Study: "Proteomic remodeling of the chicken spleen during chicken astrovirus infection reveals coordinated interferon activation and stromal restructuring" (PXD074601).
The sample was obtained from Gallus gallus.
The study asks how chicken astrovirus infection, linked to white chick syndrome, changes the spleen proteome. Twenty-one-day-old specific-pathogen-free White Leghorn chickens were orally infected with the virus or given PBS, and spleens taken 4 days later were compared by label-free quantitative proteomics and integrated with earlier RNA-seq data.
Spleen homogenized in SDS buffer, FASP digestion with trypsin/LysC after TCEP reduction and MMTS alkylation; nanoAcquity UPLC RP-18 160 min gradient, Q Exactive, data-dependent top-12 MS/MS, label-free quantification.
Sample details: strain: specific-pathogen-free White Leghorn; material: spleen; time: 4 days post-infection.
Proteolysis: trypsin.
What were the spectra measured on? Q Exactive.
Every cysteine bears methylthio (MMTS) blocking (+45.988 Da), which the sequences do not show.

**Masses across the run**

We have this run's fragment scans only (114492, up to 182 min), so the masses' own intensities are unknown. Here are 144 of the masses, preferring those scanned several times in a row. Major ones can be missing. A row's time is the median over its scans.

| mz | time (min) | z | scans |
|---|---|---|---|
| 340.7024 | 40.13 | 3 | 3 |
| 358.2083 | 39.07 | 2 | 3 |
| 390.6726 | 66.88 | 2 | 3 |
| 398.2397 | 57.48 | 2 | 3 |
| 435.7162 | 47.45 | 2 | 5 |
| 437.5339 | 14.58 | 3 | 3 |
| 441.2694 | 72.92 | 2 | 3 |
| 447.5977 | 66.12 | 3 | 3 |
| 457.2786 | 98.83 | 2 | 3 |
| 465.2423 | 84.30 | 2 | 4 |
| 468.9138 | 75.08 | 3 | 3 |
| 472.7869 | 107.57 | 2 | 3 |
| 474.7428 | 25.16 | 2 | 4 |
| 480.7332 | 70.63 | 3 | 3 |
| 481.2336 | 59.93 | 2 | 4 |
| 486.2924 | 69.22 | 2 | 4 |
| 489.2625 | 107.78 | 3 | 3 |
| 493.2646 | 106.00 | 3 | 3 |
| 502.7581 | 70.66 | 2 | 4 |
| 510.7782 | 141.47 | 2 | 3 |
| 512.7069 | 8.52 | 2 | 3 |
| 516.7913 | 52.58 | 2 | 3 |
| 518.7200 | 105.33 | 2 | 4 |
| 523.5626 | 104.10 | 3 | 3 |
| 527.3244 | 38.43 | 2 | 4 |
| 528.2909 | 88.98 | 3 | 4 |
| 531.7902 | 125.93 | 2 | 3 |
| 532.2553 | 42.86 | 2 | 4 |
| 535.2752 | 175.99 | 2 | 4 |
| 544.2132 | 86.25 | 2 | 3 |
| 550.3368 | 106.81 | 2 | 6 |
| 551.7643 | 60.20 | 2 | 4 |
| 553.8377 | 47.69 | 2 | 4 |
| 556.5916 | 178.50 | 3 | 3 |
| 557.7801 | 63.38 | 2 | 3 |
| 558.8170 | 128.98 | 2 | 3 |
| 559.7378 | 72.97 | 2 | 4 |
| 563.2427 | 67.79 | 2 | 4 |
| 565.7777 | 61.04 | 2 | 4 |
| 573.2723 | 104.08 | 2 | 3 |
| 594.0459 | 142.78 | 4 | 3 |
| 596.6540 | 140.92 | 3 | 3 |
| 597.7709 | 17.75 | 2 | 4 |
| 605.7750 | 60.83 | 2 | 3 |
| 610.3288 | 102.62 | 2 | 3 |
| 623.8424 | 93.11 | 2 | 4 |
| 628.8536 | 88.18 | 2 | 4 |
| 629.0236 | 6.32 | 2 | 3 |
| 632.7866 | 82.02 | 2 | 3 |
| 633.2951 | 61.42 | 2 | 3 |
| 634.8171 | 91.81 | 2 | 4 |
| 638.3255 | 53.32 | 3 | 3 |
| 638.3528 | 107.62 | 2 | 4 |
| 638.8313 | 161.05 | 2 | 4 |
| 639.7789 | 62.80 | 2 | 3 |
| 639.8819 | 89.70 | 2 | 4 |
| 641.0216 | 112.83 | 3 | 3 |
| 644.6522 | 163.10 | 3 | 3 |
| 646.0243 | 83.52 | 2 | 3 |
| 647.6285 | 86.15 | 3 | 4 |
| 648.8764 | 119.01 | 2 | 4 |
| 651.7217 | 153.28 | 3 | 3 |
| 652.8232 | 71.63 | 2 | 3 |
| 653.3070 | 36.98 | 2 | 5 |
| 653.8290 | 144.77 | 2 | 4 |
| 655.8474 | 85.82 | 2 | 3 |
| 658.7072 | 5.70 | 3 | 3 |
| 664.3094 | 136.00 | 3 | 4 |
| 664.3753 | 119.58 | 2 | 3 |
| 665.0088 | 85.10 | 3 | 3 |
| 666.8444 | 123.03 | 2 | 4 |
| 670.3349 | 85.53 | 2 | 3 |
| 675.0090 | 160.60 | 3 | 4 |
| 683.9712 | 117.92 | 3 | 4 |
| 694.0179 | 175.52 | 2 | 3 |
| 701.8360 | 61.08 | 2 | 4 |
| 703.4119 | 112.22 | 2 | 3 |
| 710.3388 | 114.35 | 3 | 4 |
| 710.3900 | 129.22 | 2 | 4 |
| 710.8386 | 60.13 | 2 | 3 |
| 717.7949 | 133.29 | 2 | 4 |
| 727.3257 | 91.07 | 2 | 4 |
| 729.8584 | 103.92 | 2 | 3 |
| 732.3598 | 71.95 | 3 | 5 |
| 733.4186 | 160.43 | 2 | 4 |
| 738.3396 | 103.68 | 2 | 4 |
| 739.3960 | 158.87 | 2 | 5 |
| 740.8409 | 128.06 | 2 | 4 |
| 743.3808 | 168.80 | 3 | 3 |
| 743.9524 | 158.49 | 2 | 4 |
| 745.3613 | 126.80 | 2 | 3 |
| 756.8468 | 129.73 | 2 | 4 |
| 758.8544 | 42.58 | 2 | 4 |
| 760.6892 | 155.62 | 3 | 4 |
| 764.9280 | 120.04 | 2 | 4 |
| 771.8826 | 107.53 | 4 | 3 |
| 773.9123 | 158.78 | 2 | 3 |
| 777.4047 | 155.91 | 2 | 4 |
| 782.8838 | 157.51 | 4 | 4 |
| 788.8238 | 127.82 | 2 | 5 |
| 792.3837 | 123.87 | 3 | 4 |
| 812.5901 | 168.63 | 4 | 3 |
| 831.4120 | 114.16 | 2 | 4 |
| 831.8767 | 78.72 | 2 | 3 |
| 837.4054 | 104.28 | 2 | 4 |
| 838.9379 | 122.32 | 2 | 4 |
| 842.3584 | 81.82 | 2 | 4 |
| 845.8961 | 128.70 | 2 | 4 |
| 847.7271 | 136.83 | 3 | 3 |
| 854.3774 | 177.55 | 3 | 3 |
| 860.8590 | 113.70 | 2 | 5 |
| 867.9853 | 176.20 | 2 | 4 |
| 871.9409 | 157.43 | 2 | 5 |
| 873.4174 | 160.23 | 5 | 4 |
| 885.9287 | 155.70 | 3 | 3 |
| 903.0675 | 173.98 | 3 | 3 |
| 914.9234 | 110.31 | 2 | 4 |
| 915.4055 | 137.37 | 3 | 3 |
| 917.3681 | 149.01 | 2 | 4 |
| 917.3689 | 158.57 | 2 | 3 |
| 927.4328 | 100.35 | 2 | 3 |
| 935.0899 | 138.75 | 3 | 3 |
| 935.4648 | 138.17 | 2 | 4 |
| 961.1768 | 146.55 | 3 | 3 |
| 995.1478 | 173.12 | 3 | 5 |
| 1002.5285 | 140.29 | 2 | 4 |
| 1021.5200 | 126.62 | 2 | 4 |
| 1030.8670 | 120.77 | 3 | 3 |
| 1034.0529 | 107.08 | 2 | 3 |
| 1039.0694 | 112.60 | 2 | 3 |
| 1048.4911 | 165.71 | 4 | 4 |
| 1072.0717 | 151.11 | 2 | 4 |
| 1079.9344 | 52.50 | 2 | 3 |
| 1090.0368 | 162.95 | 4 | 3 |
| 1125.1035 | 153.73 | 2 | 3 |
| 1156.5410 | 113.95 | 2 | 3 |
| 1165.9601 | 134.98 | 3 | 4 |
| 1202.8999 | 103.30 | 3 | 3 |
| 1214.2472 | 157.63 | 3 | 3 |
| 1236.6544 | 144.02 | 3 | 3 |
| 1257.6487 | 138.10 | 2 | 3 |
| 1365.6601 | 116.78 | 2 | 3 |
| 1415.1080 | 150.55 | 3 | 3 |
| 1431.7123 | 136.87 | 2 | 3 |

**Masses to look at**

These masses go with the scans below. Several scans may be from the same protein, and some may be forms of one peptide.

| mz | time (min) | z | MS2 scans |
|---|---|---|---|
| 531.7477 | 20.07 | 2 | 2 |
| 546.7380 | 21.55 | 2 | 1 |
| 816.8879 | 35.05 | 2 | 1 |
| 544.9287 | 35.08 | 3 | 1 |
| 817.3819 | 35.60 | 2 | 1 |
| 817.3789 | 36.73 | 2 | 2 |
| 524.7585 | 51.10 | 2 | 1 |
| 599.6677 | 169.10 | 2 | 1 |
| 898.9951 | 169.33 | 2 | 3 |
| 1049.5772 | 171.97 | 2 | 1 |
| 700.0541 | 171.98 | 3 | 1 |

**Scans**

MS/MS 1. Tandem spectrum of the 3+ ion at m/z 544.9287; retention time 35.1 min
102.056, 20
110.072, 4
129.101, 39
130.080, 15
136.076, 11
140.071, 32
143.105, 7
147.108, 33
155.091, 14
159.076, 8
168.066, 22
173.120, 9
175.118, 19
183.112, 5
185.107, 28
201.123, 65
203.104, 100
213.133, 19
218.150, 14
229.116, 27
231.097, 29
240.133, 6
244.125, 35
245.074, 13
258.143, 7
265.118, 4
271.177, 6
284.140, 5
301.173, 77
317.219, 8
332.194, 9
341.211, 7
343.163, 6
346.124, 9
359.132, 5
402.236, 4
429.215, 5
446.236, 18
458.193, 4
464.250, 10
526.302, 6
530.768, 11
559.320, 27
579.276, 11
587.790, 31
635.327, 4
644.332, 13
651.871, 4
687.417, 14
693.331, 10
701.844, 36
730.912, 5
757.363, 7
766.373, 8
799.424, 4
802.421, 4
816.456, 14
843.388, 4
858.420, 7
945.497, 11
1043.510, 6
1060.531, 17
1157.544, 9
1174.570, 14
Match: TEDLNDEEKLNNAK (99%)
Labelled peaks:
* 203.10 = a2
* 201.12 = y2-NH3
* 129.10 = y1-H2O
* 701.84 = y12++
* 587.79 = y10++
* 231.10 = b2
* 229.12 = DL internal
* 559.32 = y5
* 102.06 = imm(E)
* 446.24 = y4
* 1060.53 = y9
* 816.46 = y7
* 1174.57 = y10
* 218.15 = y2
* 687.42 = y6
* 644.33 = y11++
* 945.50 = y8
* 530.77 = y9++
* 579.28 = y10-NH3++
* 693.33 = y12-NH3++
* 464.25 = y8-H2O++
* 346.12 = b3
* 1157.54 = y10-NH3
* 332.19 = y3
* 766.37 = y13++
* 757.36 = y13-H2O++
* 258.14 = EK internal
* 240.13 = EK-H2O internal
* 343.16 = DLN internal
* 1043.51 = y9-NH3
* 429.22 = y4-NH3
* 799.42 = y7-NH3
* 635.33 = y11-H2O++

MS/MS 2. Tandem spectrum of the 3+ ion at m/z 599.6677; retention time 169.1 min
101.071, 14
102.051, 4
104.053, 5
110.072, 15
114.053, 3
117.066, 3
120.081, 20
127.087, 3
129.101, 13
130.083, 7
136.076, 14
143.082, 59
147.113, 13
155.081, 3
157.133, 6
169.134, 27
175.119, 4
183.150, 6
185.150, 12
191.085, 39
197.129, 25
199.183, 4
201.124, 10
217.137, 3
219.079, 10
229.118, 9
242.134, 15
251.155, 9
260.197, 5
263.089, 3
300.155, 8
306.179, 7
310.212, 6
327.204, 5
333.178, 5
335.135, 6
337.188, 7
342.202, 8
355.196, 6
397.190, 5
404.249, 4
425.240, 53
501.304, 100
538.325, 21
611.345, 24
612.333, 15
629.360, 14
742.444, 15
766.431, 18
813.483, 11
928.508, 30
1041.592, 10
Match: SMPVLDLIDAIQPGSIK (99%)
Labelled peaks:
* 501.30 = y5
* 425.24 = PVLD internal
* 191.09 = a2
* 928.51 = y9
* 169.13 = PV-CO internal
* 197.13 = PV internal
* 611.35 = y6-H2O
* 538.33 = PVLDL internal
* 612.33 = y6-NH3
* 742.44 = y7
* 629.36 = y6
* 101.07 = imm(Q)
* 129.10 = y1-H2O
* 147.11 = y1
* 813.48 = y8
* 219.08 = b2
* 1041.59 = y10
* 201.12 = SI internal
* 229.12 = LD internal
* 251.16 = y5++
* 342.20 = LDL internal
* 300.16 = IDA internal
* 306.18 = y6-H2O++
* 355.20 = PGSI internal
* 310.21 = PVL internal
* 260.20 = y2
* 397.19 = b4-H2O
* 104.05 = imm(M)
* 404.25 = y4
* 155.08 = PG internal
* 127.09 = PG-CO internal

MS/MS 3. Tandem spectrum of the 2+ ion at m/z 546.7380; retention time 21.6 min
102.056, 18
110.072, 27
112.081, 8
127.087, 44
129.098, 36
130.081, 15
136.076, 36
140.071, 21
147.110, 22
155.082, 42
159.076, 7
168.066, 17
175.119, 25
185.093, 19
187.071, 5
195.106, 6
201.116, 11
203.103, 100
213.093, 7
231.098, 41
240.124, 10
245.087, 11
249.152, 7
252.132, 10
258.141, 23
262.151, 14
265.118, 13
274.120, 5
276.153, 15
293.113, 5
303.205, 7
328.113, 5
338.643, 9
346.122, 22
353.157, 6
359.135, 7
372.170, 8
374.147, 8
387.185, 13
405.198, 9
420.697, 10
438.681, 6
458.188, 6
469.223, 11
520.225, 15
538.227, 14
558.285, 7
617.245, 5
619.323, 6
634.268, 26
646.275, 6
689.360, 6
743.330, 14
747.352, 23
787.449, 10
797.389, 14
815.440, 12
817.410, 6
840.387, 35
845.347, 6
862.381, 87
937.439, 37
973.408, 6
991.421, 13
Relative to scan 1, this peptide measures about 540.30 Da lighter. The peaks in common include that scan's b2 and b3. Moved by the same mass: that scan's y7 to 276.15 (y2 here), y8 to 405.20 (y3 here), y9 to 520.23 (y4 here), y10 to 634.27 (y5 here).
Match: TEDLNDEEK (99%)
Labelled peaks:
* 203.10 = a2
* 862.38 = y7
* 231.10 = b2
* 634.27 = y5
* 747.35 = y6
* 346.12 = b3
* 102.06 = imm(E)
* 276.15 = y2
* 520.23 = y4
* 538.23 = precursor-NH3++
* 387.19 = y3-H2O
* 991.42 = y8
* 405.20 = y3
* 845.35 = y7-NH3
* 973.41 = y8-H2O
* 458.19 = DLND internal
* 617.25 = y5-NH3
* 328.11 = b3-H2O

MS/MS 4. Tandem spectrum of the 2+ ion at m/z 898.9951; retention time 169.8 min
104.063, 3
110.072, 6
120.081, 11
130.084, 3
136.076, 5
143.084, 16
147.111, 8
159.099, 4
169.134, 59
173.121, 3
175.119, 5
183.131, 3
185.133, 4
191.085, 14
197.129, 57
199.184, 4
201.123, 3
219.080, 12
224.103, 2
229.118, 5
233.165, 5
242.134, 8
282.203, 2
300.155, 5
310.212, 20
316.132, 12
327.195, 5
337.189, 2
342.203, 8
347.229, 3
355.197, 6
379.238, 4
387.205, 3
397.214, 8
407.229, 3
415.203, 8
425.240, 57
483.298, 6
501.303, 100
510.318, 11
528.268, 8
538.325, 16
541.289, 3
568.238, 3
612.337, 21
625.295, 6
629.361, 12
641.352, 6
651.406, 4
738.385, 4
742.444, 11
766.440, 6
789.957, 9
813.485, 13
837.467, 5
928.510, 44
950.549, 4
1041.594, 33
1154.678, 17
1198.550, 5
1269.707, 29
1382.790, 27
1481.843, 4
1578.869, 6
Same neutral mass as scan 2, in a different charge state. The peaks in common include scan 2's b2, y1, y5, y6, y7, y8, y9 and y10.
Match: SMPVLDLIDAIQPGSIK (99%)
Labelled peaks:
* 501.30 = y5
* 169.13 = PV-CO internal
* 425.24 = PVLD internal
* 197.13 = PV internal
* 928.51 = y9
* 1041.59 = y10
* 1269.71 = y12
* 1382.79 = y13
* 612.34 = y6-NH3
* 310.21 = PVL internal
* 1154.68 = y11
* 538.33 = PVLDL internal
* 191.09 = a2
* 813.49 = y8
* 629.36 = y6
* 219.08 = b2
* 316.13 = b3
* 742.44 = y7
* 789.96 = y15++
* 415.20 = b4
* 147.11 = y1
* 342.20 = LDL internal
* 625.30 = b6-H2O
* 355.20 = PGSI internal
* 483.30 = y5-H2O
* 300.16 = IDA internal
* 229.12 = LD internal
* 1481.84 = y14
* 738.39 = b7-H2O
* 651.41 = PVLDLI internal
* 387.21 = a4
* 201.12 = SI internal
* 347.23 = y3

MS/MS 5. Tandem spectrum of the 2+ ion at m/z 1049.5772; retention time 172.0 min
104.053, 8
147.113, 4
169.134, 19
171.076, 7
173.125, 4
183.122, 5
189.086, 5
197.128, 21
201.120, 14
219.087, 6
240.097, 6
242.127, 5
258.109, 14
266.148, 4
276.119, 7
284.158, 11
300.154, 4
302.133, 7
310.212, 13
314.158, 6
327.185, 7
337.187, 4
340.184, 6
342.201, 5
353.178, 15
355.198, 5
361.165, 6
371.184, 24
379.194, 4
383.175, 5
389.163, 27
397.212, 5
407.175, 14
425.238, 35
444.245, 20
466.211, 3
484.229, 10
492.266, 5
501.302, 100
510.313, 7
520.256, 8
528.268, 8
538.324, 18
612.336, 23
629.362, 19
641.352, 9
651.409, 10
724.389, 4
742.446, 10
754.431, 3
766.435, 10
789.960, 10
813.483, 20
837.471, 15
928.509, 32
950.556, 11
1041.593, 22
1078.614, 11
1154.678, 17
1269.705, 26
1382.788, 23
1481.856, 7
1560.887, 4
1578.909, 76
Compared with scan 2, this peptide measures about 301.16 Da heavier. Shared peaks include scan 2's y1, y5, y6, y7, y8, y9 and y10.
Match: ISTSMPVLDLIDAIQPGSIK (99%)
Labelled peaks:
* 501.30 = y5
* 1578.91 = y15
* 425.24 = PVLD internal
* 928.51 = y9
* 1269.71 = y12
* 1382.79 = y13
* 612.34 = y6-NH3
* 1041.59 = y10
* 197.13 = PV internal
* 813.48 = y8
* 169.13 = PV-CO internal
* 629.36 = y6
* 538.32 = PVLDL internal
* 1154.68 = y11
* 258.11 = STS-H2O internal
* 201.12 = b2
* 310.21 = PVL internal
* 284.16 = b3-H2O
* 742.45 = y7
* 789.96 = y15++
* 651.41 = PVLDLI internal
* 104.05 = imm(M)
* 276.12 = STS internal
* 171.08 = ST-H2O internal
* 1481.86 = y14
* 355.20 = PGSI internal
* 342.20 = LDL internal
* 189.09 = ST internal
* 147.11 = y1
* 300.15 = IDA internal
* 1560.89 = y15-H2O

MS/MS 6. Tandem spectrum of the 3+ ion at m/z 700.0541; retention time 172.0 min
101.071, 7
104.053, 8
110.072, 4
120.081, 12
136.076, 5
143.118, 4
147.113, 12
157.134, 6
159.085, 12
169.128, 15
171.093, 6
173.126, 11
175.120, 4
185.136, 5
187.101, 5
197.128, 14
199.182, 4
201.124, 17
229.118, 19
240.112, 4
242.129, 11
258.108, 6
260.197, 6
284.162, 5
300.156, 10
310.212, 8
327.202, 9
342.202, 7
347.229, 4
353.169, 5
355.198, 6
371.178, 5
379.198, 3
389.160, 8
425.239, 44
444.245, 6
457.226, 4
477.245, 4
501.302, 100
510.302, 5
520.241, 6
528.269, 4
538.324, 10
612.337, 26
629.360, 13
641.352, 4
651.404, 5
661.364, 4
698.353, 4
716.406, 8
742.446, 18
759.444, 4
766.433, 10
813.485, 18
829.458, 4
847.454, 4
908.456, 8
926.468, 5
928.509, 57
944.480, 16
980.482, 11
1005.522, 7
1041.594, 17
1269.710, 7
The same neutral mass as scan 5, in a different charge state and at about the same time. Recurring here: scan 5's y1, y5, y6, y7, y8, y9, y10 and y12.
Match: ISTSMPVLDLIDAIQPGSIK (99%)
Labelled peaks:
* 501.30 = y5
* 928.51 = y9
* 425.24 = PVLD internal
* 612.34 = y6-NH3
* 229.12 = LD internal
* 813.49 = y8
* 742.45 = y7
* 1041.59 = y10
* 201.12 = b2
* 944.48 = b9
* 197.13 = PV internal
* 629.36 = y6
* 147.11 = y1
* 173.13 = a2
* 538.32 = PVLDL internal
* 300.16 = IDA internal
* 310.21 = PVL internal
* 104.05 = imm(M)
* 342.20 = LDL internal
* 101.07 = imm(Q)
* 1269.71 = y12
* 260.20 = y2
* 355.20 = PGSI internal
* 520.24 = b5
* 651.40 = PVLDLI internal
* 284.16 = b3-H2O
* 926.47 = b9-H2O
* 347.23 = y3
* 829.46 = b8
* 698.35 = b7-H2O

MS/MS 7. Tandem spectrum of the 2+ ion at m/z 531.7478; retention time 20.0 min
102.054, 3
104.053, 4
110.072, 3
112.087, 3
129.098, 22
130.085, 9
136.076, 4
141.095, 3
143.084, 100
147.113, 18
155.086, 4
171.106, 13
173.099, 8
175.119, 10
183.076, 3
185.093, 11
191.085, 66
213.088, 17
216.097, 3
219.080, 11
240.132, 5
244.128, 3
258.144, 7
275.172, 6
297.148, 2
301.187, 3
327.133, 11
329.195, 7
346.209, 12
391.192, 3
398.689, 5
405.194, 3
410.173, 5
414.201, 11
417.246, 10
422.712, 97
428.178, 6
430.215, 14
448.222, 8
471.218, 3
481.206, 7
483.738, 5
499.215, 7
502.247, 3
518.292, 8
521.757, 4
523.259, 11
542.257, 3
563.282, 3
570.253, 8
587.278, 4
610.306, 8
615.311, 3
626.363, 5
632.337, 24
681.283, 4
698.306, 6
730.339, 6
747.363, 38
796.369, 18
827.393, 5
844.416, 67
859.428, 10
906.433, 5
Match: TNDPAM[Oxidation]ELR (35%)
Labelled peaks:
* 175.12 = y1
* 417.25 = y3
* 499.22 = b5
* 481.21 = b5-H2O
* 428.18 = b4
* 104.05 = imm(M)
* 471.22 = a5
* 102.05 = imm(E)
* 112.09 = imm(R-NH3)
* 216.10 = b2

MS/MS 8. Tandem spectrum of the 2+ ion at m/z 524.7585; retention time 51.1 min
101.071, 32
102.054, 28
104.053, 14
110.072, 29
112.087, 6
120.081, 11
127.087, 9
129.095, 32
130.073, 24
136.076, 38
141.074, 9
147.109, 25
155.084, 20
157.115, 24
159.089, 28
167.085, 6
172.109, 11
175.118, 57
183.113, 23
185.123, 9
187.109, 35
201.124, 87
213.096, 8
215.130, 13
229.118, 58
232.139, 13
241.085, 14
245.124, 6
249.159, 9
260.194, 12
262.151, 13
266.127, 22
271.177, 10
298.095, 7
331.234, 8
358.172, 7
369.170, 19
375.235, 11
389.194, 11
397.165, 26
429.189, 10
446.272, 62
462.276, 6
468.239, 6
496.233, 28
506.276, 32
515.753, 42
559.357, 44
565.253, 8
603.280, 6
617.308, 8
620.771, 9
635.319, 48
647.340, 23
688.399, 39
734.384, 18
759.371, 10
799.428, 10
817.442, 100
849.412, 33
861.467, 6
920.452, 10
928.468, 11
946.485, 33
Match: QADVEMLSR (99%)
Labelled peaks:
* 175.12 = y1
* 635.32 = y5
* 515.75 = precursor-H2O++
* 849.41 = y7
* 506.28 = y4
* 101.07 = a1
* 102.05 = imm(E)
* 734.38 = y6
* 104.05 = imm(M)
* 262.15 = y2
* 375.24 = y3
* 172.11 = a2
* 920.45 = y8
* 617.31 = y5-H2O
* 112.09 = imm(R-NH3)
* 245.12 = y2-NH3
Probably co-isolated: VEEEIGTLR, charge 2, m/z 523.28; its peaks: b2 229.12, y4 446.27, y5 559.36, y6 688.40, y7 817.44, y8 946.49

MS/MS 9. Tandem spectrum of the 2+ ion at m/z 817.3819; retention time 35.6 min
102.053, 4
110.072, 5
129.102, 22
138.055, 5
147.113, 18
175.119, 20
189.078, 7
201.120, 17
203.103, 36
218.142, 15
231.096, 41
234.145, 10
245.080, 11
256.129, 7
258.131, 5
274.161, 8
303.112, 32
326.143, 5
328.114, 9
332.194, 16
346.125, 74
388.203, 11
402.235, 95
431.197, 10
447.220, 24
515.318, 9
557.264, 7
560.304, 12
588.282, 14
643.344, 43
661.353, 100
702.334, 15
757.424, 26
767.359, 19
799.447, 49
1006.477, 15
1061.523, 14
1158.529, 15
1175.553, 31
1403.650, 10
Compared with scan 1, this peptide measures about 0.98 Da heavier. Recurring here: scan 1's b2, b3 and y3. Moved by the same mass, divided by the ion's charge: that scan's y4 to 447.22, y5 to 560.30, y9 to 1061.52, y10 to 1175.55, y10++ to 588.28.
Match: TEDLNDEEKLN[Deamidated]NAK (98%)
Labelled peaks:
* 346.13 = b3
* 231.10 = b2
* 203.10 = a2
* 1175.55 = y10
* 447.22 = y4
* 129.10 = y1-H2O
* 147.11 = y1
* 201.12 = y2-NH3
* 332.19 = y3
* 702.33 = y12++
* 1158.53 = y10-NH3
* 1061.52 = y9
* 588.28 = y10++
* 560.30 = y5
* 1403.65 = y12
* 328.11 = b3-H2O

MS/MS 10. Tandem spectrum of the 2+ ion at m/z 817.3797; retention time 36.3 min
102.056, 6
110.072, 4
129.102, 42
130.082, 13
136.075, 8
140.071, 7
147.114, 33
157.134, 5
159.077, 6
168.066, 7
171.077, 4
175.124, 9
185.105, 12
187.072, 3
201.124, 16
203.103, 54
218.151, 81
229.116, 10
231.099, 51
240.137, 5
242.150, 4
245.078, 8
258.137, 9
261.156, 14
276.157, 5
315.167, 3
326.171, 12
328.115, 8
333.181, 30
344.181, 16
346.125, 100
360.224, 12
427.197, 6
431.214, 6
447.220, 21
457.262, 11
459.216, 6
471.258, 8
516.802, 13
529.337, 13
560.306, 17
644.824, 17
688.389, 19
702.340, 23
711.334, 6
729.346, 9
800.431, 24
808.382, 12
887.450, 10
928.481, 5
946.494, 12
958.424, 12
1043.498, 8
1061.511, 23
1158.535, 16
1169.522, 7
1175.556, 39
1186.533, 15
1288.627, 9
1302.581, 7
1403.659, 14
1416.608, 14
The same precursor as scan 9. A modification may sit on another residue here, which would move the fragments between the two sites. Recurring here: that scan's b3, y1, y4, y5, y9, y10, y12 and y12++.
Match: TEDLNDEEKLNN[Deamidated]AK (95%)
Labelled peaks:
* 346.13 = b3
* 218.15 = y2
* 203.10 = a2
* 231.10 = b2
* 129.10 = y1-H2O
* 1175.56 = y10
* 147.11 = y1
* 333.18 = y3
* 702.34 = y12++
* 1061.51 = y9
* 447.22 = y4
* 688.39 = y6
* 644.82 = y11++
* 560.31 = y5
* 201.12 = y2-NH3
* 1158.54 = y10-NH3
* 1403.66 = y12
* 1416.61 = b12
* 946.49 = y8
* 808.38 = precursor-H2O++
* 1288.63 = y11
* 245.08 = ED internal
* 471.26 = KLNN[Deamidated] internal
* 328.12 = b3-H2O
* 1043.50 = y9-H2O
* 1169.52 = b10-H2O
* 459.22 = b4
* 102.06 = imm(E)
* 159.08 = N[Deamidated]A-CO internal
* 431.21 = a4
* 928.48 = y8-H2O
* 315.17 = y3-H2O
* 187.07 = N[Deamidated]A internal

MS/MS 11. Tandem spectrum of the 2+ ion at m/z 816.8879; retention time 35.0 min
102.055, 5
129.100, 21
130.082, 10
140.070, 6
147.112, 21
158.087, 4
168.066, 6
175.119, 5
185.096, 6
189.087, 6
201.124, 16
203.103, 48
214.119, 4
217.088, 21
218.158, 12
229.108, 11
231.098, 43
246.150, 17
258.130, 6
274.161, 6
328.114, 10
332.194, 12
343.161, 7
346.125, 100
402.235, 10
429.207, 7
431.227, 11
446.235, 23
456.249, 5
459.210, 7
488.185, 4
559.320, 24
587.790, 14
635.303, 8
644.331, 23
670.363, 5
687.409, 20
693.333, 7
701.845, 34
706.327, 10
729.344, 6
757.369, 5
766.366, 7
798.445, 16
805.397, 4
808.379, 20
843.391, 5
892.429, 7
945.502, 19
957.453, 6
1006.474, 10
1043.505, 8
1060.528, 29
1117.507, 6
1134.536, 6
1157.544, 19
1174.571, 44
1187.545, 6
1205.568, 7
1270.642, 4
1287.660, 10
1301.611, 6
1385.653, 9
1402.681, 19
The same neutral mass as scan 1, at another charge and at about the same time. Shared peaks include scan 1's y6, y8, y9, y10, y10++, y11++, y12++ and y13++.
Match: TEDLNDEEKLNNAK (99%)
Labelled peaks:
* 346.13 = b3
* 203.10 = a2
* 1174.57 = y10
* 231.10 = b2
* 701.85 = y12++
* 1060.53 = y9
* 559.32 = y5
* 644.33 = y11++
* 446.24 = y4
* 147.11 = y1
* 808.38 = precursor-NH3++
* 687.41 = y6
* 1402.68 = y12
* 1157.54 = y10-NH3
* 945.50 = y8
* 201.12 = y2-NH3
* 798.45 = y7-H2O
* 587.79 = y10++
* 332.19 = y3
* 328.11 = b3-H2O
* 1287.66 = y11
* 1385.65 = y12-NH3
* 1043.51 = y9-NH3
* 766.37 = y13++
* 459.21 = b4
* 693.33 = y12-NH3++
* 343.16 = DLN internal
* 429.21 = y4-NH3
* 1187.55 = b10
* 102.06 = imm(E)
Probably co-isolated: SEVNAQNSVAEEETK, charge 2, m/z 817.88; its peaks: y6 706.33, y7 805.40, y8 892.43, y9 1006.47, y10 1134.54, y11 1205.57

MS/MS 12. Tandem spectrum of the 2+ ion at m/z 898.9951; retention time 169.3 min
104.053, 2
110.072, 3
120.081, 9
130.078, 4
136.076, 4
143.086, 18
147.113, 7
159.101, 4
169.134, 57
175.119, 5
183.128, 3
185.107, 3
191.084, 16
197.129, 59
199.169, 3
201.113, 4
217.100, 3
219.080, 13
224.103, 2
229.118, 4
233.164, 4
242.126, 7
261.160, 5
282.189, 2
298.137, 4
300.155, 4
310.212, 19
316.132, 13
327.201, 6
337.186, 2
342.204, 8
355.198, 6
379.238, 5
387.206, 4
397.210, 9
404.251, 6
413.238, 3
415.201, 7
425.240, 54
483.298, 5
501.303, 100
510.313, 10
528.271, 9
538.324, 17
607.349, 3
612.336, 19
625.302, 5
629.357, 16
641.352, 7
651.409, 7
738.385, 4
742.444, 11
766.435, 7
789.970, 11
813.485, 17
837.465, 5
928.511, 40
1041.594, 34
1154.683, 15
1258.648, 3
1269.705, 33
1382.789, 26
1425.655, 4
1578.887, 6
The same precursor as scan 4. Recurring here: scan 4's y6, y7, y8, y9, y10, y11, y12 and y13.
Match: SMPVLDLIDAIQPGSIK (99%)
Labelled peaks:
* 501.30 = y5
* 197.13 = PV internal
* 169.13 = PV-CO internal
* 425.24 = PVLD internal
* 928.51 = y9
* 1041.59 = y10
* 1269.71 = y12
* 1382.79 = y13
* 612.34 = y6-NH3
* 310.21 = PVL internal
* 538.32 = PVLDL internal
* 813.49 = y8
* 191.08 = a2
* 629.36 = y6
* 1154.68 = y11
* 219.08 = b2
* 316.13 = b3
* 742.44 = y7
* 342.20 = LDL internal
* 651.41 = PVLDLI internal
* 415.20 = b4
* 147.11 = y1
* 355.20 = PGSI internal
* 404.25 = y4
* 483.30 = y5-H2O
* 625.30 = b6-H2O
* 229.12 = LD internal
* 738.39 = b7-H2O
* 300.16 = IDA internal
* 387.21 = a4
* 413.24 = LIDA internal
* 104.05 = imm(M)

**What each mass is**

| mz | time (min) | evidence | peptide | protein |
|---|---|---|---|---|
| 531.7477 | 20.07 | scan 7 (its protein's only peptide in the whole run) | TNDPAM[Oxidation]ELR (only a guess) | SIN3B, if the peptide is right (rests on one peptide) |
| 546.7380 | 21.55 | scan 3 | TEDLNDEEK | LCP1 |
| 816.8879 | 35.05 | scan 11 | TEDLNDEEKLNNAK | LCP1 |
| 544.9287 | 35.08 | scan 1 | TEDLNDEEKLNNAK | LCP1 |
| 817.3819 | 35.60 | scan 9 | TEDLNDEEKLN[Deamidated]NAK | LCP1 |
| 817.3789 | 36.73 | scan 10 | TEDLNDEEKLNN[Deamidated]AK | LCP1 |
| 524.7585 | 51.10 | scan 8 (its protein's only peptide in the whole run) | QADVEMLSR | CERS2 (rests on one peptide) |
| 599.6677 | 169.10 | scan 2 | SMPVLDLIDAIQPGSIK | LCP1 |
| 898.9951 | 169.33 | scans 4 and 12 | SMPVLDLIDAIQPGSIK | LCP1 |
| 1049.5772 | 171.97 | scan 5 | ISTSMPVLDLIDAIQPGSIK | LCP1 |
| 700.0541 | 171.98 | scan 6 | ISTSMPVLDLIDAIQPGSIK | LCP1 |

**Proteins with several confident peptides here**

- Scans 1, 2, 3, 4, 5, 6, 9, 10, 11 and 12: 4 peptides of Lymphocyte cytosolic protein 1 (LCP1, A0A8V0XLM7). These scans cover residues 582-601 and 607-620 of its 663 residues.